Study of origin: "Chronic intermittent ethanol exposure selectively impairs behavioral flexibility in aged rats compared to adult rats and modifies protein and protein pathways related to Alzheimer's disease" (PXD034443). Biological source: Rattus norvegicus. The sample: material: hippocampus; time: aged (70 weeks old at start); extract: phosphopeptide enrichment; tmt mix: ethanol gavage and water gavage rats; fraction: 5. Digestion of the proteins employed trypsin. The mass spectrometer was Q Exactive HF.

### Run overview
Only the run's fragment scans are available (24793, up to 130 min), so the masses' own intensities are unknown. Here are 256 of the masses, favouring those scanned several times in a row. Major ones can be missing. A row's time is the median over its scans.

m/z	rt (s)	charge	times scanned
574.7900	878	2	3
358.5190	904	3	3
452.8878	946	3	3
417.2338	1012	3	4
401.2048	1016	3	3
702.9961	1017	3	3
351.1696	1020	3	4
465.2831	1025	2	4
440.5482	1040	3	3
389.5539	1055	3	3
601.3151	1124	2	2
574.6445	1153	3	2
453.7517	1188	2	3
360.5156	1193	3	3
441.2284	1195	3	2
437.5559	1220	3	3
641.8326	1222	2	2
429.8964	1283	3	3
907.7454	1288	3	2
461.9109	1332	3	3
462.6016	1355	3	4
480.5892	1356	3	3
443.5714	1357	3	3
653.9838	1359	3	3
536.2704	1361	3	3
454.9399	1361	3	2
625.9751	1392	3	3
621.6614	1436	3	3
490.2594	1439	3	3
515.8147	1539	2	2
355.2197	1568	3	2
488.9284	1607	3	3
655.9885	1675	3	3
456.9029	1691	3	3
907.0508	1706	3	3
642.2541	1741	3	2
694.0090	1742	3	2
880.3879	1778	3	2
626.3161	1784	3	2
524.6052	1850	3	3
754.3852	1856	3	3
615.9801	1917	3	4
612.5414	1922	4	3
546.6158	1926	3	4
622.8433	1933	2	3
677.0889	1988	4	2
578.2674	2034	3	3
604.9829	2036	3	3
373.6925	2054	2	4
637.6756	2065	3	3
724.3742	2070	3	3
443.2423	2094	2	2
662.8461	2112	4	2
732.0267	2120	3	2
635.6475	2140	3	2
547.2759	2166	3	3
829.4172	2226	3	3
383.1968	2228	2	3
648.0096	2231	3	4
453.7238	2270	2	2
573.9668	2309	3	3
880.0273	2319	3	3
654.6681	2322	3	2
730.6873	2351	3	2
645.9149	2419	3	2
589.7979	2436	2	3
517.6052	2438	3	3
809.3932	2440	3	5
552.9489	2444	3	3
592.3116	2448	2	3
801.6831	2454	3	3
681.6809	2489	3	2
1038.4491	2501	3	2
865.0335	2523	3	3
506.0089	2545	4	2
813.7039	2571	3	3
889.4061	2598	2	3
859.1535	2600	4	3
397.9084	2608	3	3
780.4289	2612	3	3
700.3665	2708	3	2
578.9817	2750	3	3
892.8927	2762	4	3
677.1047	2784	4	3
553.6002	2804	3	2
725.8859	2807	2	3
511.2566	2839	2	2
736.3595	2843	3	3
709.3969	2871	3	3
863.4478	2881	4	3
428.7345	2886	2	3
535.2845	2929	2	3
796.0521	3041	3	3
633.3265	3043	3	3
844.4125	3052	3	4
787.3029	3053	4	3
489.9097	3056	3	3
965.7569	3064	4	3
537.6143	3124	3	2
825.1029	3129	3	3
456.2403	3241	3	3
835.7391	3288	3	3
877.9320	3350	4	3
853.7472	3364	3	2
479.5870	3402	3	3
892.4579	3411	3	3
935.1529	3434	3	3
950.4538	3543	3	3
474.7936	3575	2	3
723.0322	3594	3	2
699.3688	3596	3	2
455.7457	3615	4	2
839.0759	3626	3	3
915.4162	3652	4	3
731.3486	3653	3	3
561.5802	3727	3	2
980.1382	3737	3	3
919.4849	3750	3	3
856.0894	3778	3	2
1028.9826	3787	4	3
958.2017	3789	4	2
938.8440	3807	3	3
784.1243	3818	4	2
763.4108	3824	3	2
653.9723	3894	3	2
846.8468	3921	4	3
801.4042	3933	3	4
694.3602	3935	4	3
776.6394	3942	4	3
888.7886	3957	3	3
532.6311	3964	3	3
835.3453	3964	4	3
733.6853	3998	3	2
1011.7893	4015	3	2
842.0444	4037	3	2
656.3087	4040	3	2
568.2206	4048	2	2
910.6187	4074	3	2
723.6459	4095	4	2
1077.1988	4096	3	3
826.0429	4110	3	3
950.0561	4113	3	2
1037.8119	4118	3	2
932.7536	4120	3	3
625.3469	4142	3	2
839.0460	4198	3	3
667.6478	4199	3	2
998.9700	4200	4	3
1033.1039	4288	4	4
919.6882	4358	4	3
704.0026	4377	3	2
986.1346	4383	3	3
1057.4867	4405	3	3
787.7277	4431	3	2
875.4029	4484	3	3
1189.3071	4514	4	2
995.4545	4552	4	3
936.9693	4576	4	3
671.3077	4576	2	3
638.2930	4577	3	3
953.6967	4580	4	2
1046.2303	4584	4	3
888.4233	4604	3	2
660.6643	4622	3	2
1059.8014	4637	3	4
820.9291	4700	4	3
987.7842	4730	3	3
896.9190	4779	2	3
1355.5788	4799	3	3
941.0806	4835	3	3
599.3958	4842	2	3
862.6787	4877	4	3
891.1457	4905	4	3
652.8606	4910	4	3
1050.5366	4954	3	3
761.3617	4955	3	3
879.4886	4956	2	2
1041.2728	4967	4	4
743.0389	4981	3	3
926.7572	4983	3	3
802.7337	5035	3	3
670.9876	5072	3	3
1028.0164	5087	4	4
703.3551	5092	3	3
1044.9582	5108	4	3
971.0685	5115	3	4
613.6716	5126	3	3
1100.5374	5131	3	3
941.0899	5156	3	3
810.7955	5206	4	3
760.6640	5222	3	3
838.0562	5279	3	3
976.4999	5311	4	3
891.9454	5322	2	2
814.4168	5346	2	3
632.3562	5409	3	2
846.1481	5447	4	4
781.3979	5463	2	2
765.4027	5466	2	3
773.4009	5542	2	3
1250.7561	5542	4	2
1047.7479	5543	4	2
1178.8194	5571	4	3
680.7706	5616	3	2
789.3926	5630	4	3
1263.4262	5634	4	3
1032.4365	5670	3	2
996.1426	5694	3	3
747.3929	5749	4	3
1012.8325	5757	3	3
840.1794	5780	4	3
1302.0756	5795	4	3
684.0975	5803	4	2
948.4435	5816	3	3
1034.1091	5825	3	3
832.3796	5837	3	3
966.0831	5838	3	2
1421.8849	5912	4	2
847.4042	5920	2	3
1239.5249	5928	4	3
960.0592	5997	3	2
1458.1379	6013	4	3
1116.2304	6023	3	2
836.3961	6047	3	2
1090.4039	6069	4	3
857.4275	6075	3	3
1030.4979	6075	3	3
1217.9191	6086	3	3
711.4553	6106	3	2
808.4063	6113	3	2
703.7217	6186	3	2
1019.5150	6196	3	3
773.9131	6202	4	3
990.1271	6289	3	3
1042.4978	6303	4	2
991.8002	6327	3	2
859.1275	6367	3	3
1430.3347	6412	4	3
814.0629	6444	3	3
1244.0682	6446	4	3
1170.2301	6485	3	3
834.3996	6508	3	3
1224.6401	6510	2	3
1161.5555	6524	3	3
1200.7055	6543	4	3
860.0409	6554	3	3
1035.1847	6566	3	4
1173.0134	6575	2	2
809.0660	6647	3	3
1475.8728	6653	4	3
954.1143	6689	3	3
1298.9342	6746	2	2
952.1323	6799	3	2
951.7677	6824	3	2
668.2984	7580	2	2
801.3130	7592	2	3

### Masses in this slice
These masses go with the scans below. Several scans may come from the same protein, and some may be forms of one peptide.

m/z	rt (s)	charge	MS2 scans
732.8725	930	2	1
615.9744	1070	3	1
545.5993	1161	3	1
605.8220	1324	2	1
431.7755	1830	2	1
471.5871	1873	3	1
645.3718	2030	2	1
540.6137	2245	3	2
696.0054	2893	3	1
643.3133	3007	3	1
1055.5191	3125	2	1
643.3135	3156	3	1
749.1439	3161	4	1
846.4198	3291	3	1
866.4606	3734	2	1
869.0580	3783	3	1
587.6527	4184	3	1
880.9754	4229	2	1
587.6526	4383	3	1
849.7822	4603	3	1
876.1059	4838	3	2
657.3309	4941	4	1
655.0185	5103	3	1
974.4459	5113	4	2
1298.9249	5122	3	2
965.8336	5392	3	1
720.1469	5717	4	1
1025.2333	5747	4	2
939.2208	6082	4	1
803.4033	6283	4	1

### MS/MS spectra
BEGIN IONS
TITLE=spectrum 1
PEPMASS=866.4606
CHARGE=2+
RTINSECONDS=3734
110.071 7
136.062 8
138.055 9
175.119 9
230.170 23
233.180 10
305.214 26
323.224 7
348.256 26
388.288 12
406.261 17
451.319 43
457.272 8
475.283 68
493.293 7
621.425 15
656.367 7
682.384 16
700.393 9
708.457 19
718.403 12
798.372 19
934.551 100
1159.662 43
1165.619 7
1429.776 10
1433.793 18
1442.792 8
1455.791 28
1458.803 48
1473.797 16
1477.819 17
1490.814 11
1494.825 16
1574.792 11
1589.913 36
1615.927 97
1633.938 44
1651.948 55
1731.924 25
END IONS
Peak assignments: 451.319 [y1+] | 621.425 [y3+] | 708.457 [y4+] | 934.551 [y6+] | 1159.662 [y8+] | 406.261 [b1+] | 798.372 [b4+] | 475.283 [b2-H3PO4+] | 700.393 [b4-H3PO4+] | 1731.924 [prec+] | 305.214 [intact tag]
Proposed peptide: (tmtpro)-TS(ph)PQPESGIK(tmtpro)
Probability correct: 99%

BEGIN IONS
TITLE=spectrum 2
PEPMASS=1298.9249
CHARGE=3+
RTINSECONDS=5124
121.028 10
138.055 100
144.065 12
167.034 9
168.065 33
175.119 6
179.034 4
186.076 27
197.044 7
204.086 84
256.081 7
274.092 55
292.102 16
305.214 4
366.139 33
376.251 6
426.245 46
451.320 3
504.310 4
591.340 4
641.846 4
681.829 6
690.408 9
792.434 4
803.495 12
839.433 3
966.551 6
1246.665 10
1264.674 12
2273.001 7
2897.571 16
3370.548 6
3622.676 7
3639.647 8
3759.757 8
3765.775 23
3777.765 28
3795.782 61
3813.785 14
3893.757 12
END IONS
Peak assignments: 175.119 [y1+] | 426.245 [y4+] | 681.829 [y13++] | 376.251 [b1+] | 504.310 [b2+] | 591.340 [b3+] | 690.408 [b4+] | 803.495 [b5+] | 966.551 [b6+] | 792.434 [y8-H3PO4+] | 1264.674 [y13-H3PO4+] | 2273.001 [y22-H3PO4+] | 3622.676 [b32-H3PO4+] | 305.214 [intact tag]
Proposed peptide: (tmtpro)-AQSVLYQSDLDESESC(cam)TAEDGATSRPLSS(ph)PPGR
Probability correct: 80%
Not ruled out: (tmtpro)-AQSVLYQSDLDESESC(cam)TAEDGATSRPLS(ph)SPPGR - 10%
Same sequence; the site is what is uncertain.

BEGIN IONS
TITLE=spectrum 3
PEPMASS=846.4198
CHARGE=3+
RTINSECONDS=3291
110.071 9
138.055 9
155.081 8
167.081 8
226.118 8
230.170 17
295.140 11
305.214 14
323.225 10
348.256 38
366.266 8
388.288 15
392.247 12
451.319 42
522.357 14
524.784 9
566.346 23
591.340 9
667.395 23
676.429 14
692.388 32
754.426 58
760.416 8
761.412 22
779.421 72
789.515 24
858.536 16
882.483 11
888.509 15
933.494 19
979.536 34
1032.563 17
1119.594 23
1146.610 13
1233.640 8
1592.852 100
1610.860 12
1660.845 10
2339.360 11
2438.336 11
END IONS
Peak assignments: 451.319 [y1+] | 566.346 [y2+] | 667.395 [y3+] | 754.426 [y4+] | 882.483 [y5+] | 979.536 [y6+] | 591.340 [b3+] | 692.388 [b4+] | 779.421 [b5+] | 933.494 [b7+] | 1032.563 [b8+] | 1146.610 [b9+] | 1233.640 [b10+] | 524.784 [y7-H3PO4++] | 1119.594 [y8-H3PO4+] | 1660.845 [y14-H3PO4+] | 761.412 [b5-H2O+] | 155.081 [int PG] | 226.118 [int PQ] | 305.214 [intact tag]
Proposed peptide: (tmtpro)-TNATSPGVNSSAS(ph)PQSTDK(tmtpro)
Probability correct: 98%

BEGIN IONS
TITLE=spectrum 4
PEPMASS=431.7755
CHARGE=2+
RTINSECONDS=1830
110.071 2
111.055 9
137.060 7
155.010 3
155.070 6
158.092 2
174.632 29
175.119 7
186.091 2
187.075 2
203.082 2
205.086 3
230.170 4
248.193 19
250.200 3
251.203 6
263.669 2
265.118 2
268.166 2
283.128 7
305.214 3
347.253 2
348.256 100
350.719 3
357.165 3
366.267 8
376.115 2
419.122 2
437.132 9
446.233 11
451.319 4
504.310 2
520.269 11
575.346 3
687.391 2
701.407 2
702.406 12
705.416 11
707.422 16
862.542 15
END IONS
Peak assignments: none
Proposed peptide: unknown

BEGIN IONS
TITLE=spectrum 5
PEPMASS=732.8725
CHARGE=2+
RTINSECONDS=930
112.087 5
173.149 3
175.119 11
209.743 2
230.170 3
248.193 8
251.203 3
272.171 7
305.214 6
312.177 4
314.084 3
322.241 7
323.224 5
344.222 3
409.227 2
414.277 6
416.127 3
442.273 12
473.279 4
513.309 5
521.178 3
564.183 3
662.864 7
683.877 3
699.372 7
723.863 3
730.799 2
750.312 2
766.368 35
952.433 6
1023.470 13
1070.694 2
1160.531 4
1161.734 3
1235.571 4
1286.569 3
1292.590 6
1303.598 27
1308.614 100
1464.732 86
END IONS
Peak assignments: 175.119 [y1+] | 766.368 [y7+] | 952.433 [y9+] | 1023.470 [y10+] | 442.273 [b1+] | 513.309 [b2+] | 699.372 [b4+] | 414.277 [a1+] | 723.863 [prec-H2O++] | 1464.732 [prec+] | 112.087 [immonium R-NH3] | 305.214 [intact tag]
Proposed peptide: (tmtpro)-HAADTQSSSTR
Probability correct: 90%

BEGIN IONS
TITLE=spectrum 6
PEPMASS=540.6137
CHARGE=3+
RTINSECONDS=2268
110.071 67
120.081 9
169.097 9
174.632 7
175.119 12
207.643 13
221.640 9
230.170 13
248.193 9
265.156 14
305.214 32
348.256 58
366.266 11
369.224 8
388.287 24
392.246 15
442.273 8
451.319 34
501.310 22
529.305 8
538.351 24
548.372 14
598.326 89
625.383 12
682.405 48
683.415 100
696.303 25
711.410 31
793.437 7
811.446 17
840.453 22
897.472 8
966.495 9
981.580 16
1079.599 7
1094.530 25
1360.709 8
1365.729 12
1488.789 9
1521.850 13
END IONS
Peak assignments: 451.319 [y1+] | 538.351 [y2+] | 625.383 [y3+] | 682.405 [y4+] | 811.446 [y5+] | 392.246 [b1+] | 529.305 [b2+] | 265.156 [b2++] | 696.303 [b3+] | 793.437 [y5-H2O+] | 598.326 [b3-H3PO4+] | 711.410 [b4-H3PO4+] | 840.453 [b5-H3PO4+] | 897.472 [b6-H3PO4+] | 501.310 [a2+] | 110.071 [immonium H] | 305.214 [intact tag]
Proposed peptide: (tmtpro)-SHS(ph)LEGSSK(tmtpro)
Probability correct: 99%

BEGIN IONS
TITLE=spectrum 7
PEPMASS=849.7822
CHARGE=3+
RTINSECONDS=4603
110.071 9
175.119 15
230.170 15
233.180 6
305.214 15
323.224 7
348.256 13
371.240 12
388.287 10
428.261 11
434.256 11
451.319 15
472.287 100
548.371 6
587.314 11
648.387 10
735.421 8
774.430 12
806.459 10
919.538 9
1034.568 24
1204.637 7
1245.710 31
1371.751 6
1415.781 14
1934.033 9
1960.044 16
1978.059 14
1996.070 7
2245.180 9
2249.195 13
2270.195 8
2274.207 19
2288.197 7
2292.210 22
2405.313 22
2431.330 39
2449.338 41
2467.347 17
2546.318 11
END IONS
Peak assignments: 175.119 [y1+] | 371.240 [y3+] | 472.287 [y4+] | 587.314 [y5+] | 1245.710 [y8+] | 434.256 [b1+] | 648.387 [b3+] | 735.421 [b4+] | 806.459 [b5+] | 919.538 [b6+] | 1034.568 [b7+] | 1415.781 [y10-H3PO4+] | 1204.637 [b9-H3PO4+] | 1978.059 [b13-H3PO4+] | 774.430 [int PK(tmtpro)EN(deam)] | 305.214 [intact tag]
Proposed peptide: (tmtpro)-ETISAIDTS(ph)PK(tmtpro)EN(deam)TPVR
Probability correct: 90%

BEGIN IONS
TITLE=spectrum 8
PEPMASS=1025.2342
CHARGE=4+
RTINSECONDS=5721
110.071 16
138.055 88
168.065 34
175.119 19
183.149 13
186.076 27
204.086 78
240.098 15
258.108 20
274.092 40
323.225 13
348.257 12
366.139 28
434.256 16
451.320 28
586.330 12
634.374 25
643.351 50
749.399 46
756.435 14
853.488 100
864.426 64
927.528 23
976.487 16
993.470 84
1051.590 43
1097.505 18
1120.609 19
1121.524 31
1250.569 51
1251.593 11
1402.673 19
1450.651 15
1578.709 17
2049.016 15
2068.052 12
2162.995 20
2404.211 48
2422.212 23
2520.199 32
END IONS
Peak assignments: 175.119 [y1+] | 586.330 [y6+] | 643.351 [y7+] | 756.435 [y8+] | 853.488 [y9+] | 1051.590 [y11+] | 1402.673 [y14+] | 2520.199 [y26+] | 434.256 [b1+] | 634.374 [b3+] | 749.399 [b4+] | 864.426 [b5+] | 993.470 [b6+] | 1121.524 [b7+] | 1250.569 [b8+] | 1450.651 [b10+] | 1578.709 [b11+] | 1120.609 [y12-H3PO4+] | 2068.052 [y23-H3PO4+] | 2422.212 [y26-H3PO4+] | 1251.593 [y26-H2O++] | 240.098 [int EQ-H2O] | 258.108 [int EQ] | 110.071 [immonium H]
Proposed peptide: (tmtpro)-ESLDDEQEAEQPWAGPSHAGGLSPSS(ph)PTPLGGSAPVR
Probability correct: 95%

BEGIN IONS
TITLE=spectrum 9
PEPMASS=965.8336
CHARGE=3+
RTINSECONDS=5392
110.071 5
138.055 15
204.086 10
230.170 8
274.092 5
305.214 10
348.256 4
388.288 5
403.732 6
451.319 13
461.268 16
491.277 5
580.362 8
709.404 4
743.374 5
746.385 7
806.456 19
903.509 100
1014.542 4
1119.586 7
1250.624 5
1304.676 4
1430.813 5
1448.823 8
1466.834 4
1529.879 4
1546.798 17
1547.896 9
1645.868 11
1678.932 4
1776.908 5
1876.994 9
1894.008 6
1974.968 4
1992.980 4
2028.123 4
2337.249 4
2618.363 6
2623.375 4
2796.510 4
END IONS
Peak assignments: 451.319 [y1+] | 580.362 [y2+] | 709.404 [y3+] | 806.456 [y4+] | 403.732 [y4++] | 903.509 [y5+] | 1119.586 [y7+] | 1250.624 [y8+] | 2337.249 [y15+] | 1304.676 [b6+] | 1546.798 [b8+] | 1645.868 [b9+] | 1776.908 [b10+] | 1992.980 [b12+] | 1014.542 [y6-H2O+] | 461.268 [b2-H3PO4+] | 1448.823 [b8-H3PO4+] | 1547.896 [b9-H3PO4+] | 1678.932 [b10-H3PO4+] | 1974.968 [b12-H2O+] | 305.214 [intact tag]
Proposed peptide: (tmtpro)-SS(ph)PK(tmtpro)SEIEVMSEPPEEK(tmtpro)
Probability correct: 85%
Not ruled out: (tmtpro)-S(ph)SPK(tmtpro)SEIEVMSEPPEEK(tmtpro) - 10%
Same sequence; the site is what is uncertain.

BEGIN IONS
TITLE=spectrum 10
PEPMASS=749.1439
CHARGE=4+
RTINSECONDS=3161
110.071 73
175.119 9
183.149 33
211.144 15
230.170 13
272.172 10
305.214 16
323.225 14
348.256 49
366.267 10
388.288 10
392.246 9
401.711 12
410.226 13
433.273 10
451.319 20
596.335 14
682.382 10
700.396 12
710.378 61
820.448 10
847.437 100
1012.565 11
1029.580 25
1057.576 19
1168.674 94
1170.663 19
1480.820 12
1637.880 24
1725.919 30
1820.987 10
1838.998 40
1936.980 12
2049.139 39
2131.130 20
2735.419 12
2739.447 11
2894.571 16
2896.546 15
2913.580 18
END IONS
Peak assignments: 175.119 [y1+] | 272.172 [y2+] | 1168.674 [y7+] | 1936.980 [y14+] | 433.273 [b1+] | 596.335 [b2+] | 710.378 [b3+] | 847.437 [b4+] | 1057.576 [b6+] | 1170.663 [b7+] | 1480.820 [y10-H3PO4+] | 1725.919 [y13-H3PO4+] | 1838.998 [y14-H3PO4+] | 2049.139 [y16-H3PO4+] | 682.382 [a3+] | 1029.580 [a6+] | 183.149 [int PI-CO] | 211.144 [int PI] | 110.071 [immonium H] | 305.214 [intact tag]
Proposed peptide: (tmtpro)-QYNHPILSSATQT(ph)PTHEK(tmtpro)PR
Probability correct: 75%
Not ruled out: (tmtpro)-QYNHPILSSAT(ph)QTPTHEK(tmtpro)PR - 15%; (tmtpro)-QYNHPILSS(ph)ATQTPTHEK(tmtpro)PR - 5%
Same sequence; the site is what is uncertain.

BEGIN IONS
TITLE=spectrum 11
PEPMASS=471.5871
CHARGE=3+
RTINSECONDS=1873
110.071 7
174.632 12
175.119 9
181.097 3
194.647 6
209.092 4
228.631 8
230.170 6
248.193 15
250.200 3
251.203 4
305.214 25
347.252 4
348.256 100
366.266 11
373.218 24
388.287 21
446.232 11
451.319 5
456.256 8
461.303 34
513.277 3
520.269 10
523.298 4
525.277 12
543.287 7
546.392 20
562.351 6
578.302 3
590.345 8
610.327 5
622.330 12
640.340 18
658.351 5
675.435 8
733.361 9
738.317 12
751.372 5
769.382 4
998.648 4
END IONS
Peak assignments: 175.119 [y1+] | 373.218 [y3+] | 461.303 [b2+] | 456.256 [y4-H3PO4+] | 228.631 [y4-H3PO4++] | 543.287 [y5-H3PO4+] | 546.392 [a3+] | 305.214 [intact tag]
Proposed peptide: (tmtpro)-GVLPTST(ph)TPR
Probability correct: 35%
Not ruled out: (tmtpro)-GVLPTSTT(ph)PR - 5%; (tmtpro)-GVLPTS(ph)TTPR - 5%
Same sequence; the site is what is uncertain.

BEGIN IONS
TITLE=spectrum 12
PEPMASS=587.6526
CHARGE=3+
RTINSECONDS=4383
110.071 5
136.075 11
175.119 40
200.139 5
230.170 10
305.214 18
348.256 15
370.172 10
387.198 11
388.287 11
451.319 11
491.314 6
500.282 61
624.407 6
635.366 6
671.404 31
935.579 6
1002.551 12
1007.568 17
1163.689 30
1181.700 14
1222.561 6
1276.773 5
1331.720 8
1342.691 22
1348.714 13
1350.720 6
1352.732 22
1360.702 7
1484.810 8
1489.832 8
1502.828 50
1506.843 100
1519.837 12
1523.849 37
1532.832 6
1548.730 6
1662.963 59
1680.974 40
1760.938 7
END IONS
Peak assignments: 175.119 [y1+] | 387.198 [y3+] | 500.282 [y4+] | 370.172 [y3-NH3+] | 935.579 [b3-H3PO4+] | 1163.689 [b5-H3PO4+] | 1276.773 [b6-H3PO4+] | 1760.938 [prec+] | 305.214 [intact tag]
Proposed peptide: (tmtpro)-EK(tmtpro)S(ph)LDLPDR
Probability correct: 99%

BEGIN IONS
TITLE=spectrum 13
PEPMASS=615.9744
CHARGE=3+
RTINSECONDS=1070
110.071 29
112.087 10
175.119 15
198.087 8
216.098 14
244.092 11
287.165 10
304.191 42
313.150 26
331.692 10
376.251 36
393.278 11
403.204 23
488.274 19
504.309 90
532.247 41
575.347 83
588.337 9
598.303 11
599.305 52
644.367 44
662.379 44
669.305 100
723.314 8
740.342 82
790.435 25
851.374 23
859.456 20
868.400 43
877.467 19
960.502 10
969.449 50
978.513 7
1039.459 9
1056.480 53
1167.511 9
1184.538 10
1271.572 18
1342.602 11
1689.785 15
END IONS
Peak assignments: 175.119 [y1+] | 403.204 [y3+] | 532.247 [y4+] | 669.305 [y5+] | 740.342 [y6+] | 868.400 [y7+] | 969.449 [y8+] | 1056.480 [y9+] | 1184.538 [y10+] | 1271.572 [y11+] | 1342.602 [y12+] | 376.251 [b1+] | 504.309 [b2+] | 575.347 [b3+] | 662.379 [b4+] | 790.435 [b5+] | 877.467 [b6+] | 978.513 [b7+] | 723.314 [y6-NH3+] | 851.374 [y7-NH3+] | 1039.459 [y9-NH3+] | 1167.511 [y10-NH3+] | 644.367 [b4-H2O+] | 859.456 [b6-H2O+] | 960.502 [b7-H2O+] | 198.087 [int SQ-H2O] | 216.098 [int SQ] | 244.092 [int EN] | 110.071 [immonium H] | 112.087 [immonium R-NH3]
Proposed peptide: (tmtpro)-AQASQSTQAHENNR
Probability correct: 99%

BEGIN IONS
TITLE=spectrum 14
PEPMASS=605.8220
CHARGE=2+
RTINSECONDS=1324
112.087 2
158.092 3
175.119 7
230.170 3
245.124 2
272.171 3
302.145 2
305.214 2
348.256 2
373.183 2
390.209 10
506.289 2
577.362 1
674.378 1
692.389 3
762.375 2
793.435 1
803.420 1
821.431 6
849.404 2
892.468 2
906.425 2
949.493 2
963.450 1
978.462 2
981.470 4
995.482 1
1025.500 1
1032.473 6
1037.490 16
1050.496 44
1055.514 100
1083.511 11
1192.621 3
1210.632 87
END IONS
Peak assignments: 175.119 [y1+] | 390.209 [y4+] | 762.375 [y8+] | 849.404 [y9+] | 506.289 [b3+] | 692.389 [b5+] | 821.431 [b6+] | 892.468 [b7+] | 949.493 [b8+] | 158.092 [y1-NH3+] | 245.124 [y2-NH3+] | 302.145 [y3-NH3+] | 373.183 [y4-NH3+] | 674.378 [b5-H2O+] | 803.420 [b6-H2O+] | 793.435 [a6+] | 1210.632 [prec+] | 112.087 [immonium R-NH3] | 305.214 [intact tag]
Proposed peptide: (tmtpro)-GSGVSEAGSR
Probability correct: 90%

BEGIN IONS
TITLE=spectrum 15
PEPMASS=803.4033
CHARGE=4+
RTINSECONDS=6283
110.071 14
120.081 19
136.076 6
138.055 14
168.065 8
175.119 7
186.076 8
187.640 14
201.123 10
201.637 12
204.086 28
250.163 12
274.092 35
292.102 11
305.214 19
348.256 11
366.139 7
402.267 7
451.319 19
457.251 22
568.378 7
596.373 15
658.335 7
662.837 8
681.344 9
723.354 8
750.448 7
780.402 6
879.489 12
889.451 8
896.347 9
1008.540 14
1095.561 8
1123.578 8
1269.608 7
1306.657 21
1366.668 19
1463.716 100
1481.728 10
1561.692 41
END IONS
Peak assignments: 175.119 [y1+] | 457.251 [y4+] | 1561.692 [y13+] | 402.267 [b1+] | 596.373 [b3+] | 750.448 [b5+] | 879.489 [b6+] | 1008.540 [b7+] | 1095.561 [b8+] | 889.451 [y8-H3PO4+] | 1269.608 [y11-H3PO4+] | 1366.668 [y12-H3PO4+] | 1463.716 [y13-H3PO4+] | 1306.657 [b10-H2O+] | 1481.728 [b24-NH3++] | 568.378 [a3+] | 201.123 [int TV] | 110.071 [immonium H] | 136.076 [immonium Y] | 305.214 [intact tag]
Proposed peptide: (tmtpro)-PPPPGEESQTVILPPGWHSYLS(ph)PQGR
Probability correct: 70%
Not ruled out: (tmtpro)-PPPPGEESQTVILPPGWHS(ph)YLSPQGR - 20%
Same sequence; the site is what is uncertain.

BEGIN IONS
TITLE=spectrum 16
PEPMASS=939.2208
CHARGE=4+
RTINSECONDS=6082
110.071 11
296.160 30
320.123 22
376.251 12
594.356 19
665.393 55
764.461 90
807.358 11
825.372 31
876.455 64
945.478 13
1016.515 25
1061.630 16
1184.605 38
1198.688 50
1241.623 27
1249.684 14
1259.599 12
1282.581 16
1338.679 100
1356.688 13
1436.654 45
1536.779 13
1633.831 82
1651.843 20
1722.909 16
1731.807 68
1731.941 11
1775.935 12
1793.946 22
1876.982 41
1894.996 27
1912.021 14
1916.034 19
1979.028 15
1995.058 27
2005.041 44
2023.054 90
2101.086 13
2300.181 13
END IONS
Peak assignments: 876.455 [y7+] | 1282.581 [y11+] | 1436.654 [y13+] | 1731.807 [y16+] | 376.251 [b1+] | 594.356 [b3+] | 665.393 [b4+] | 764.461 [b5+] | 1061.630 [b8+] | 1198.688 [b9+] | 1722.909 [b14+] | 1793.946 [b15+] | 1894.996 [b16+] | 2023.054 [b17+] | 945.478 [y8-H3PO4+] | 1016.515 [y9-H3PO4+] | 1184.605 [y11-H3PO4+] | 1241.623 [y12-H3PO4+] | 1338.679 [y13-H3PO4+] | 1536.779 [y15-H3PO4+] | 1633.831 [y16-H3PO4+] | 1775.935 [b15-H2O+] | 1876.982 [b16-H2O+] | 2005.041 [b17-H2O+] | 2300.181 [b20-H2O+] | 1995.058 [a17+] | 296.160 [int PPT] | 110.071 [immonium H]
Proposed peptide: (tmtpro)-AFAAVPTVHPPENSATQPPTPGPAAS(ph)PEQLSFR
Probability correct: 98%

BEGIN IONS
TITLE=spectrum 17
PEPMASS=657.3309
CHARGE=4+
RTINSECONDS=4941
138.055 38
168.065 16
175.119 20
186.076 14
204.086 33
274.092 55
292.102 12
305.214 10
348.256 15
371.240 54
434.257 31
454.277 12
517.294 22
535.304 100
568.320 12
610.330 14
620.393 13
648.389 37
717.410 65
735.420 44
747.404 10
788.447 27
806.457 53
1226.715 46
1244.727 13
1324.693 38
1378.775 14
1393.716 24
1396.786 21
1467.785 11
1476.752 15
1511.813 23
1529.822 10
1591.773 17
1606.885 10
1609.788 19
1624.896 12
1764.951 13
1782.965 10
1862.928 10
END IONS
Against scan 7, the neutral mass is about 78.97 Da heavier. The peaks in common include scan 7's b1+, b3+, b4+, b5+, y1+ and y3+. Shifted by that mass: that scan's y8+ to 1324.693.
Peak assignments: 175.119 [y1+] | 371.240 [y3+] | 1324.693 [y8+] | 434.257 [b1+] | 535.304 [b2+] | 648.389 [b3+] | 735.420 [b4+] | 806.457 [b5+] | 454.277 [y4-H3PO4+] | 568.320 [y5-H3PO4+] | 1226.715 [y8-H3PO4+] | 1393.716 [y9-H3PO4+] | 1609.788 [y11-H3PO4+] | 517.294 [b2-H2O+] | 717.410 [b4-H2O+] | 788.447 [b5-H2O+] | 620.393 [a3+] | 305.214 [intact tag]
Proposed peptide: (tmtpro)-ETISAIDTS(ph)PK(tmtpro)ENT(ph)PVR
Probability correct: 75%
Not ruled out: (tmtpro)-ETISAIDT(ph)SPK(tmtpro)ENT(ph)PVR - 20%
Same sequence; the site is what is uncertain.

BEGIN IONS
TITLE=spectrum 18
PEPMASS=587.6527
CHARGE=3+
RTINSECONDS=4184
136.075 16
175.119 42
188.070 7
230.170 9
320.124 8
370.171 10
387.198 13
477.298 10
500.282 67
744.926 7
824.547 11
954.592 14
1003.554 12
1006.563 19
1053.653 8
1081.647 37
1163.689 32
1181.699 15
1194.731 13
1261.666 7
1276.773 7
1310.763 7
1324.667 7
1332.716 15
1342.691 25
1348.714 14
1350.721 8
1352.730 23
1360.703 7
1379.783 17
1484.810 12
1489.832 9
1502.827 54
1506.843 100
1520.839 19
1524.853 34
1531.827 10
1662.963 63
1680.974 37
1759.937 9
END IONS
The same precursor as scan 12, but 3 min earlier. Shared peaks include that scan's y1+, y3+ and y4+.
Peak assignments: 175.119 [y1+] | 387.198 [y3+] | 500.282 [y4+] | 1261.666 [b5+] | 370.171 [y3-NH3+] | 1163.689 [b5-H3PO4+] | 1276.773 [b6-H3PO4+] | 744.926 [b8-H3PO4++]
Proposed peptide: (tmtpro)-EK(tmtpro)S(ph)LDLPDR
Probability correct: 90%

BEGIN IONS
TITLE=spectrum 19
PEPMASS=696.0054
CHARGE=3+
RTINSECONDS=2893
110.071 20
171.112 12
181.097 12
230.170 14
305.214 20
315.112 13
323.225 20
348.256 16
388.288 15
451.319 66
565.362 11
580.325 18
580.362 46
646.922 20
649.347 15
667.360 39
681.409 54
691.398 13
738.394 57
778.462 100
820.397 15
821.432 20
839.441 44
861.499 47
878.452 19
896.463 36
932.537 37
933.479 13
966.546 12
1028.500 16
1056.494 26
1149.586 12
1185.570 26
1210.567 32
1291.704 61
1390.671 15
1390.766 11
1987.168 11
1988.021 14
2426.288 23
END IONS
Peak assignments: 451.319 [y1+] | 580.362 [y2+] | 681.409 [y3+] | 778.462 [y4+] | 580.325 [b3+] | 667.360 [b4+] | 738.394 [b5+] | 839.441 [b6+] | 896.463 [b7+] | 1056.494 [b8+] | 861.499 [y5-H3PO4+] | 932.537 [y6-H3PO4+] | 1149.586 [y8-H3PO4+] | 649.347 [b4-H2O+] | 821.432 [b6-H2O+] | 878.452 [b7-H2O+] | 1210.567 [b10-H3PO4+] | 1028.500 [a8+] | 305.214 [intact tag]
Proposed peptide: (tmtpro)-SSTSATGC(cam)AT(ph)PTEK(tmtpro)
Probability correct: 99%

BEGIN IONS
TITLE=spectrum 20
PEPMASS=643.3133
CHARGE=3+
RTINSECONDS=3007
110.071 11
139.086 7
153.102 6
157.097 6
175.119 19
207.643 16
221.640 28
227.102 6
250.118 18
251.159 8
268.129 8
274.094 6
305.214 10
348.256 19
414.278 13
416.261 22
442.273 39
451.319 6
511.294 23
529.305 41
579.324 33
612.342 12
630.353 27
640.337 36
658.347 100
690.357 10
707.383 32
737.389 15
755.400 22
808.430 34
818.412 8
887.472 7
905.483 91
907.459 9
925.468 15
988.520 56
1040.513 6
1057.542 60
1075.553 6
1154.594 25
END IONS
Peak assignments: 175.119 [y1+] | 416.261 [y4+] | 579.324 [y5+] | 707.383 [y6+] | 808.430 [y7+] | 905.483 [y8+] | 442.273 [b1+] | 221.640 [b1++] | 529.305 [b2+] | 658.347 [b3+] | 755.400 [b4+] | 690.357 [y6-NH3+] | 887.472 [y8-H2O+] | 988.520 [y9-H3PO4+] | 1075.553 [y10-H3PO4+] | 511.294 [b2-H2O+] | 640.337 [b3-H2O+] | 737.389 [b4-H2O+] | 925.468 [b6-H3PO4+] | 414.278 [a1+] | 630.353 [a3+] | 227.102 [int EP] | 110.071 [immonium H] | 305.214 [intact tag]
Proposed peptide: (tmtpro)-HSEPST(ph)PTQYGALR
Probability correct: 85%
Not ruled out: (tmtpro)-HSEPS(ph)TPTQYGALR - 10%
Same sequence; the site is what is uncertain.

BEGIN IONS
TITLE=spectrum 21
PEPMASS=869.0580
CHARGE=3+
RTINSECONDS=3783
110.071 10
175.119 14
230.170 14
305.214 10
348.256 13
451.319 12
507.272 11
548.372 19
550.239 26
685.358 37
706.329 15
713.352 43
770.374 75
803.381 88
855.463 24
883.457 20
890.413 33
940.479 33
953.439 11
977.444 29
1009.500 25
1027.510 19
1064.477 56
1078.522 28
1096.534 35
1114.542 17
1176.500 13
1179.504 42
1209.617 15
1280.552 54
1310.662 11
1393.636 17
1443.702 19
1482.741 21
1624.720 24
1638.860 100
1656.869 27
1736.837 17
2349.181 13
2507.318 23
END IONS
Peak assignments: 175.119 [y1+] | 550.239 [y5+] | 706.329 [y7+] | 803.381 [y8+] | 890.413 [y9+] | 977.444 [y10+] | 1064.477 [y11+] | 1179.504 [y12+] | 1280.552 [y13+] | 1393.636 [y14+] | 1624.720 [y17+] | 507.272 [b2+] | 713.352 [b4-H3PO4+] | 770.374 [b5-H3PO4+] | 883.457 [b6-H3PO4+] | 940.479 [b7-H3PO4+] | 1027.510 [b8-H3PO4+] | 1114.542 [b9-H3PO4+] | 1443.702 [b12-H3PO4+] | 110.071 [immonium H] | 305.214 [intact tag]
Proposed peptide: (tmtpro)-SDS(ph)HGLGSSLTDSSSPGVGASC(cam)R
Probability correct: 90%
Not ruled out: (tmtpro)-S(ph)DSHGLGSSLTDSSSPGVGASC(cam)R - 5%
Same sequence; the site is what is uncertain.

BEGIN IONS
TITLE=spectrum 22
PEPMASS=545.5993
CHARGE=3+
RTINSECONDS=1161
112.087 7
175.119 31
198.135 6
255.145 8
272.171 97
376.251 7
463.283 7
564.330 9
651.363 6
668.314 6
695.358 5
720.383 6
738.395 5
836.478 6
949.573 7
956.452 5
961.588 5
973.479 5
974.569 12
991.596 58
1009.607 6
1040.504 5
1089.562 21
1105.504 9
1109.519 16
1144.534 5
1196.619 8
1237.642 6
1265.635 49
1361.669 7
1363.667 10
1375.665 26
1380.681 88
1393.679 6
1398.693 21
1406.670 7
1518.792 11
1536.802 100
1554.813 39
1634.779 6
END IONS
Peak assignments: 175.119 [y1+] | 272.171 [y2+] | 376.251 [b1+] | 463.283 [b2+] | 564.330 [b3+] | 651.363 [b4+] | 738.395 [b5+] | 1196.619 [b10+] | 255.145 [y2-NH3+] | 973.479 [y10-H3PO4+] | 720.383 [b5-H2O+] | 1265.635 [b11-H3PO4+] | 1634.779 [prec+] | 112.087 [immonium R-NH3]
Proposed peptide: (tmtpro)-ASTSSSGSARS(ph)PR
Probability correct: 95%

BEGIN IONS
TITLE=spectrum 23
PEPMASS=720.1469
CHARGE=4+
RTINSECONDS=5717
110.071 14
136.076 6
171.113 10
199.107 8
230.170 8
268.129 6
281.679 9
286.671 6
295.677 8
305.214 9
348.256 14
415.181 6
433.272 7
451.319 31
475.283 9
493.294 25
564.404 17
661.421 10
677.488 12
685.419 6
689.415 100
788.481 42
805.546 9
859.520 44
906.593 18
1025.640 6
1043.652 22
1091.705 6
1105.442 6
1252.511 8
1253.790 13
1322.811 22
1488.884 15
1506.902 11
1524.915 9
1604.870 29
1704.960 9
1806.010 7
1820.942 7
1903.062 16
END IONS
Peak assignments: 451.319 [y1+] | 564.404 [y2+] | 677.488 [y3+] | 805.546 [y4+] | 906.593 [y5+] | 1043.652 [y6+] | 1253.790 [y8+] | 1604.870 [y11+] | 1820.942 [y13+] | 493.294 [b2+] | 689.415 [b4+] | 788.481 [b5+] | 859.520 [b6+] | 1025.640 [y6-H2O+] | 1322.811 [y9-H3PO4+] | 1506.902 [y11-H3PO4+] | 475.283 [b2-H2O+] | 661.421 [a4+] | 171.113 [int VA] | 199.107 [int PT] | 415.181 [int PTSE] | 110.071 [immonium H] | 305.214 [intact tag]
Proposed peptide: (tmtpro)-TSPVVAPTSEPSS(ph)PLHTQLLK(tmtpro)
Probability correct: 85%
Not ruled out: (tmtpro)-TSPVVAPTSEPS(ph)SPLHTQLLK(tmtpro) - 5%
Same sequence; the site is what is uncertain.

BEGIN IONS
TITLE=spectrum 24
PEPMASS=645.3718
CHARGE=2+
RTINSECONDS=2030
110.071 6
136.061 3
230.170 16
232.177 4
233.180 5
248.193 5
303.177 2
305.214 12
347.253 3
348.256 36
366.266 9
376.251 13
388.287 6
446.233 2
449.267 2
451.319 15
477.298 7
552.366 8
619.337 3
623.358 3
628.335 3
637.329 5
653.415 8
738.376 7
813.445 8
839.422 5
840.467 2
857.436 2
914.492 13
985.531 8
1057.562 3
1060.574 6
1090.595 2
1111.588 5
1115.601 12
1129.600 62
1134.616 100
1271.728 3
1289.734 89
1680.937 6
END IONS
Peak assignments: 451.319 [y1+] | 813.445 [y5+] | 914.492 [y6+] | 376.251 [b1+] | 477.298 [b2+] | 839.422 [b6+] | 348.256 [a1+] | 1289.734 [prec+] | 305.214 [intact tag]
Proposed peptide: (tmtpro)-ATSAM(ox)GK(tmtpro)
Probability correct: 40%

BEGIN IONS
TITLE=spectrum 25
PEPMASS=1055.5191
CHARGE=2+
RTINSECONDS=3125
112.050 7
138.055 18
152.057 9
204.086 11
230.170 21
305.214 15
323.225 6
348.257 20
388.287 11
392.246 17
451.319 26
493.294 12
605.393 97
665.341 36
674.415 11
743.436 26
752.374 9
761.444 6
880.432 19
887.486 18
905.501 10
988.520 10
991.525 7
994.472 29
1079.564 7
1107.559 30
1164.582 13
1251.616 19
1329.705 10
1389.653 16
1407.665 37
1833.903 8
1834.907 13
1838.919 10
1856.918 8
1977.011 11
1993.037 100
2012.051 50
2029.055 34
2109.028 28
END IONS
Peak assignments: 451.319 [y1+] | 605.393 [y3+] | 392.246 [b1+] | 493.294 [b2+] | 665.341 [b4+] | 752.374 [b5+] | 880.432 [b6+] | 994.472 [b7+] | 1107.559 [b8+] | 1164.582 [b9+] | 1251.616 [b10+] | 674.415 [y4-H3PO4+] | 761.444 [y5-H3PO4+] | 905.501 [y7-H3PO4+] | 1407.665 [b12-H3PO4+] | 1079.564 [a8+] | 305.214 [intact tag]
Proposed peptide: (tmtpro)-STGDSQNLGSSS(ph)PGK(tmtpro)
Probability correct: 95%

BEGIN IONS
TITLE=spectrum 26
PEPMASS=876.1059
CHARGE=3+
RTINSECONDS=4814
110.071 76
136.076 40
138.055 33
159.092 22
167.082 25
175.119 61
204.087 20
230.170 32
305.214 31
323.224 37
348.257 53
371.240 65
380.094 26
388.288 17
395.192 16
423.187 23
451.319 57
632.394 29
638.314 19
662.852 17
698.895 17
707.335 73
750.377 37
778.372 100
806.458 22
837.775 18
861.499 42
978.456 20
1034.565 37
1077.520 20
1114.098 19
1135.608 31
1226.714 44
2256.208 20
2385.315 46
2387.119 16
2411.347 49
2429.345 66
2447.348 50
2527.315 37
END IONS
Relative to scan 7, this peptide measures about 78.97 Da heavier. Recurring here: that scan's b5+, b7+, y1+ and y3+.
Peak assignments: 175.119 [y1+] | 371.240 [y3+] | 662.852 [y8++] | 806.458 [b5+] | 1034.565 [b7+] | 1135.608 [b8+] | 1226.714 [y8-H3PO4+] | 305.214 [intact tag]
Proposed peptide: (tmtpro)-ETISAIDTS(ph)PK(tmtpro)ENT(ph)PVR
Probability correct: 85%

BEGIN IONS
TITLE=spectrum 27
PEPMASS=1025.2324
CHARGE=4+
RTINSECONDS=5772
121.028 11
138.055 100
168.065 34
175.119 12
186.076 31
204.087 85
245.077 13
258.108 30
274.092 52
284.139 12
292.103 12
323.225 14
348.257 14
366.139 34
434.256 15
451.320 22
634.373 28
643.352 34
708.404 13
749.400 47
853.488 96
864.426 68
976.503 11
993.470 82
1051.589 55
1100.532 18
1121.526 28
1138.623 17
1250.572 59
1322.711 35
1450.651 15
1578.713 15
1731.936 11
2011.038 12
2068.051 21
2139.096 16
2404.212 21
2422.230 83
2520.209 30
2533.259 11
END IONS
Same precursor as scan 8. A modification may sit on another residue here, which would move the fragments between the two sites. Shared peaks include scan 8's b8+, b10+, b11+, y1+, y7+, y9+, y11+ and y26+.
Peak assignments: 175.119 [y1+] | 643.352 [y7+] | 853.488 [y9+] | 1051.589 [y11+] | 1138.623 [y12+] | 1322.711 [y14+] | 2520.209 [y26+] | 434.256 [b1+] | 634.373 [b3+] | 749.400 [b4+] | 864.426 [b5+] | 993.470 [b6+] | 1121.526 [b7+] | 1250.572 [b8+] | 1450.651 [b10+] | 1578.713 [b11+] | 2011.038 [y22-H3PO4+] | 2068.051 [y23-H3PO4+] | 2139.096 [y24-H3PO4+] | 2422.230 [y26-H3PO4+] | 245.077 [int DE] | 258.108 [int EQ] | 284.139 [int PW]
Proposed peptide: (tmtpro)-ESLDDEQEAEQPWAGPSHAGGLS(ph)PSSPTPLGGSAPVR
Probability correct: 75%
Not ruled out: (tmtpro)-ESLDDEQEAEQPWAGPS(ph)HAGGLSPSSPTPLGGSAPVR - 20%
Same sequence; the site is what is uncertain.

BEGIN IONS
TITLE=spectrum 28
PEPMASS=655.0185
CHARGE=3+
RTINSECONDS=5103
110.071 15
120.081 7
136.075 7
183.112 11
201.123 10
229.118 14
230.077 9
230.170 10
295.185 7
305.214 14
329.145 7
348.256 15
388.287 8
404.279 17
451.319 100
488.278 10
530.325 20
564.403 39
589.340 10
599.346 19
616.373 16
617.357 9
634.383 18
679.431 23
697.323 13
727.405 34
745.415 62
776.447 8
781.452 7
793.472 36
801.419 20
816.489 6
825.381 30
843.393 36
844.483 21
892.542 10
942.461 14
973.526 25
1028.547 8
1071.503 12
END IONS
Peak assignments: 451.319 [y1+] | 564.403 [y2+] | 679.431 [y3+] | 793.472 [y4+] | 892.542 [y5+] | 404.279 [b1+] | 843.393 [b5+] | 942.461 [b6+] | 1071.503 [b7+] | 776.447 [y4-NH3+] | 530.325 [b3-H3PO4+] | 617.357 [b4-H3PO4+] | 697.323 [b4-H2O+] | 745.415 [b5-H3PO4+] | 825.381 [b5-H2O+] | 844.483 [b6-H3PO4+] | 973.526 [b7-H3PO4+] | 201.123 [int VE-CO] | 229.118 [int VE] | 230.077 [int ND] | 329.145 [int VND] | 305.214 [intact tag]
Proposed peptide: (tmtpro)-VS(ph)GSQVEVNDIK(tmtpro)
Probability correct: 99%

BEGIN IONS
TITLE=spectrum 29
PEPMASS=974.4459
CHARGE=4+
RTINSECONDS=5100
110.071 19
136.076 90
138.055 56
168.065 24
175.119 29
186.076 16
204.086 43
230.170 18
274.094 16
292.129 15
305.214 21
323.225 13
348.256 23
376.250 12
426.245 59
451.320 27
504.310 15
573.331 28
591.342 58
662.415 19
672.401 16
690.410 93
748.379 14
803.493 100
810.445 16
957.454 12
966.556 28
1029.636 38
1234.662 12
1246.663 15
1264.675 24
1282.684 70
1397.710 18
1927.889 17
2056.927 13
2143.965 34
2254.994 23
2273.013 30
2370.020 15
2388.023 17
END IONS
Peak assignments: 175.119 [y1+] | 426.245 [y4+] | 810.445 [y8+] | 1282.684 [y13+] | 1397.710 [y14+] | 376.250 [b1+] | 504.310 [b2+] | 591.342 [b3+] | 690.410 [b4+] | 803.493 [b5+] | 966.556 [b6+] | 1264.675 [y13-H2O+] | 1927.889 [y19-H3PO4+] | 2056.927 [y20-H3PO4+] | 2143.965 [y21-H3PO4+] | 2273.013 [y22-H3PO4+] | 2388.023 [y23-H3PO4+] | 573.331 [b3-H2O+] | 672.401 [b4-H2O+] | 348.256 [a1+] | 662.415 [a4+] | 292.129 [int YQ] | 136.076 [immonium Y] | 305.214 [intact tag]
Proposed peptide: (tmtpro)-AQSVLYQSDLDESES(ph)C(cam)TAEDGATSRPLSSPPGR
Probability correct: 30%
Not ruled out: (tmtpro)-AQSVLYQS(ph)DLDESESC(cam)TAEDGATSRPLSSPPGR - 25%; (tmtpro)-AQSVLYQSDLDES(ph)ESC(cam)TAEDGATSRPLSSPPGR - 15%; (tmtpro)-AQSVLYQSDLDESESC(cam)T(ph)AEDGATSRPLSSPPGR - 10%
Same sequence; the site is what is uncertain.

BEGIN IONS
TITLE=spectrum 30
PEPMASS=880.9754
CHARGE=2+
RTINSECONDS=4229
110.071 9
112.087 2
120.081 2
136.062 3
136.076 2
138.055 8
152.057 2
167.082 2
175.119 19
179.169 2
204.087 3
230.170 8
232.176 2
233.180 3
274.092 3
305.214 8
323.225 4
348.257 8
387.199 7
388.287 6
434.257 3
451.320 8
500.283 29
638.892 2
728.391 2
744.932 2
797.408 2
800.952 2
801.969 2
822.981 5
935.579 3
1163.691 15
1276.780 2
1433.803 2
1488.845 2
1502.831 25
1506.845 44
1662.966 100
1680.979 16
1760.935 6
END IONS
Same neutral mass as scan 18, at another charge. Recurring here: scan 18's y1+, y3+ and y4+.
Peak assignments: 175.119 [y1+] | 387.199 [y3+] | 500.283 [y4+] | 728.391 [y6+] | 434.257 [b1+] | 797.408 [y7-H3PO4+] | 935.579 [b3-H3PO4+] | 1163.691 [b5-H3PO4+] | 1276.780 [b6-H3PO4+] | 638.892 [b6-H3PO4++] | 1488.845 [b8-H3PO4+] | 744.932 [b8-H3PO4++] | 1760.935 [prec+] | 112.087 [immonium R-NH3] | 305.214 [intact tag]
Proposed peptide: (tmtpro)-EK(tmtpro)S(ph)LDLPDR
Probability correct: 99%

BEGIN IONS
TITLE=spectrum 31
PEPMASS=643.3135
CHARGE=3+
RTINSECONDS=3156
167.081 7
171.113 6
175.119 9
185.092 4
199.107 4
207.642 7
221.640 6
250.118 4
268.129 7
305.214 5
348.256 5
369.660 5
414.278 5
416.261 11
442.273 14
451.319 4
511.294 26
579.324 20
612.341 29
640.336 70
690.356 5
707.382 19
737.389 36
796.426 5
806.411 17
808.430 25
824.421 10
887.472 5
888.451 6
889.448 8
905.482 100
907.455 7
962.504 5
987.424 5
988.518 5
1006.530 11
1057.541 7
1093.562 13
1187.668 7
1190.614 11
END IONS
The same precursor as scan 20, but 2 min later. A modification may sit on another residue here, which would move the fragments between the two sites. Shared peaks include scan 20's b1+, b1++, y1+, y4+, y5+, y6+, y7+ and y8+.
Peak assignments: 175.119 [y1+] | 416.261 [y4+] | 579.324 [y5+] | 707.382 [y6+] | 808.430 [y7+] | 905.482 [y8+] | 1006.530 [y9+] | 1093.562 [y10+] | 1190.614 [y11+] | 442.273 [b1+] | 221.640 [b1++] | 369.660 [b3++] | 690.356 [y6-NH3+] | 887.472 [y8-H2O+] | 888.451 [y8-NH3+] | 988.518 [y9-H2O+] | 511.294 [b2-H3PO4+] | 640.336 [b3-H3PO4+] | 737.389 [b4-H3PO4+] | 824.421 [b5-H3PO4+] | 414.278 [a1+] | 167.081 [int PS-H2O] | 171.113 [int TP-CO] | 185.092 [int PS] | 199.107 [int TP] | 305.214 [intact tag]
Proposed peptide: (tmtpro)-HS(ph)EPSTPTQYGALR
Probability correct: 99%

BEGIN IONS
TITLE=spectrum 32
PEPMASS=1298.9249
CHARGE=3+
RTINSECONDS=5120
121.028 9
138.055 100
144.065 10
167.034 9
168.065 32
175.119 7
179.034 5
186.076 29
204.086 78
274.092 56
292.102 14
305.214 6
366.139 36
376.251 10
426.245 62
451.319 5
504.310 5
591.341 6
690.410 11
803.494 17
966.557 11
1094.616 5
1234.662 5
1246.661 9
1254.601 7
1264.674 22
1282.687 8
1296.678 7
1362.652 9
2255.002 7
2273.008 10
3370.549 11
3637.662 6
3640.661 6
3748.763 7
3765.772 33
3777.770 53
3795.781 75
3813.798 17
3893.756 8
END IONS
Peak assignments: 175.119 [y1+] | 426.245 [y4+] | 1362.652 [y13+] | 376.251 [b1+] | 504.310 [b2+] | 591.341 [b3+] | 690.410 [b4+] | 803.494 [b5+] | 966.557 [b6+] | 1094.616 [b7+] | 1296.678 [b9+] | 1264.674 [y13-H3PO4+] | 2273.008 [y22-H3PO4+] | 305.214 [intact tag]
Proposed peptide: (tmtpro)-AQSVLYQSDLDESESC(cam)TAEDGATSRPLSS(ph)PPGR
Probability correct: 80%
Not ruled out: (tmtpro)-AQSVLYQSDLDESESC(cam)TAEDGATSRPLS(ph)SPPGR - 10%
Same sequence; the site is what is uncertain.

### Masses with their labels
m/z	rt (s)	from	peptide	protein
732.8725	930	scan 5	(tmtpro)-HAADTQSSSTR	Dlgap2
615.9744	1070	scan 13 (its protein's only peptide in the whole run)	(tmtpro)-AQASQSTQAHENNR	Coro7 (rests on one peptide)
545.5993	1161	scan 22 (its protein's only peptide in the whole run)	(tmtpro)-ASTSSSGSARS(ph)PR	Elfn1 (rests on one peptide)
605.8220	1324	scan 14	(tmtpro)-GSGVSEAGSR	Shisa6
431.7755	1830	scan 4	not assigned	-
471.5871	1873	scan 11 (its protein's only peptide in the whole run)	(tmtpro)-GVLPTST(ph)TPR (only a guess)	Scube2, if the peptide is right (rests on one peptide)
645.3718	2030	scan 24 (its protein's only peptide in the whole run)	(tmtpro)-ATSAM(ox)GK(tmtpro) (only a guess)	Brd9, if the peptide is right (rests on one peptide)
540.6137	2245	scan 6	(tmtpro)-SHS(ph)LEGSSK(tmtpro)	Dlgap2
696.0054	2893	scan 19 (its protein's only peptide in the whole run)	(tmtpro)-SSTSATGC(cam)AT(ph)PTEK(tmtpro)	Nr3c1 (rests on one peptide)
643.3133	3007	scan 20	(tmtpro)-HSEPST(ph)PTQYGALR (site uncertain)	Dlgap2
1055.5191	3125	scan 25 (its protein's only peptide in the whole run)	(tmtpro)-STGDSQNLGSSS(ph)PGK(tmtpro)	Gas7 (rests on one peptide)
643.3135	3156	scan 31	(tmtpro)-HS(ph)EPSTPTQYGALR	Dlgap2
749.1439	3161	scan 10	(tmtpro)-QYNHPILSSATQT(ph)PTHEK(tmtpro)PR (site uncertain)	Shisa6
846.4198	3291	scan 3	(tmtpro)-TNATSPGVNSSAS(ph)PQSTDK(tmtpro)	Srgap2
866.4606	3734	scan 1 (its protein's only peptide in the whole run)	(tmtpro)-TS(ph)PQPESGIK(tmtpro)	Rilpl1 (rests on one peptide)
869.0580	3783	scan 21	(tmtpro)-SDS(ph)HGLGSSLTDSSSPGVGASC(cam)R (site uncertain)	Srgap2
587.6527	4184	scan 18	(tmtpro)-EK(tmtpro)S(ph)LDLPDR	Dlgap2
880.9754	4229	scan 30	(tmtpro)-EK(tmtpro)S(ph)LDLPDR	Dlgap2
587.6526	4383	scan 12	(tmtpro)-EK(tmtpro)S(ph)LDLPDR	Dlgap2
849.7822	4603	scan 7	(tmtpro)-ETISAIDTS(ph)PK(tmtpro)EN(deam)TPVR	Shisa6
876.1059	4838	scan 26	(tmtpro)-ETISAIDTS(ph)PK(tmtpro)ENT(ph)PVR	Shisa6
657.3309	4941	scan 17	(tmtpro)-ETISAIDTS(ph)PK(tmtpro)ENT(ph)PVR (site uncertain)	Shisa6
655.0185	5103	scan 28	(tmtpro)-VS(ph)GSQVEVNDIK(tmtpro)	Srgap2
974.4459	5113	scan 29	(tmtpro)-AQSVLYQSDLDESES(ph)C(cam)TAEDGATSRPLSSPPGR (only a guess)	Adgrl1, if the peptide is right
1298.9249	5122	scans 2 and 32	(tmtpro)-AQSVLYQSDLDESESC(cam)TAEDGATSRPLSS(ph)PPGR (site uncertain)	Adgrl1
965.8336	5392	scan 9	(tmtpro)-SS(ph)PK(tmtpro)SEIEVMSEPPEEK(tmtpro) (site uncertain)	Srgap2
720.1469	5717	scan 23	(tmtpro)-TSPVVAPTSEPSS(ph)PLHTQLLK(tmtpro) (site uncertain)	Srgap2
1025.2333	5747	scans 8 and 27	(tmtpro)-ESLDDEQEAEQPWAGPSHAGGLSPSS(ph)PTPLGGSAPVR	Scrib
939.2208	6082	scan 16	(tmtpro)-AFAAVPTVHPPENSATQPPTPGPAAS(ph)PEQLSFR	Scrib
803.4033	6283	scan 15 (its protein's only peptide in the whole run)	(tmtpro)-PPPPGEESQTVILPPGWHSYLS(ph)PQGR (site uncertain)	Gas7 (rests on one peptide)

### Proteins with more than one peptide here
- Scans 3, 9, 21, 23 and 28: 5 peptides of SLIT-ROBO Rho GTPase-activating protein 2 (Srgap2, D4A208). These scans cover residues 528-539, 795-811, 852-874, 982-1002 and 1049-1067 of its 1071 residues.
- Scans 5, 6, 12, 18, 20, 30 and 31: 4 peptides of Disks large-associated protein 2 (Dlgap2, P97837). These scans cover residues 246-254, 689-699, 810-823 and 1010-1018 of its 1059 residues.
- Scans 7, 10, 14, 17 and 26: 3 peptides of Shisa family member 6 (Shisa6, A0A8I6AEE6). These scans cover residues 67-76, 235-251 and 304-323 of its 553 residues.
- Scans 8, 16 and 27: 2 peptides of Scribble planar cell polarity protein (Scrib, A0ABK0LKA1). These scans cover residues 1332-1364 and 1431-1467 of its 1663 residues.
- Scans 15 and 25: 2 peptides of Growth arrest-specific protein 7 (Gas7, A0A8I5ZM72). These scans cover residues 67-92 and 152-166 of its 476 residues.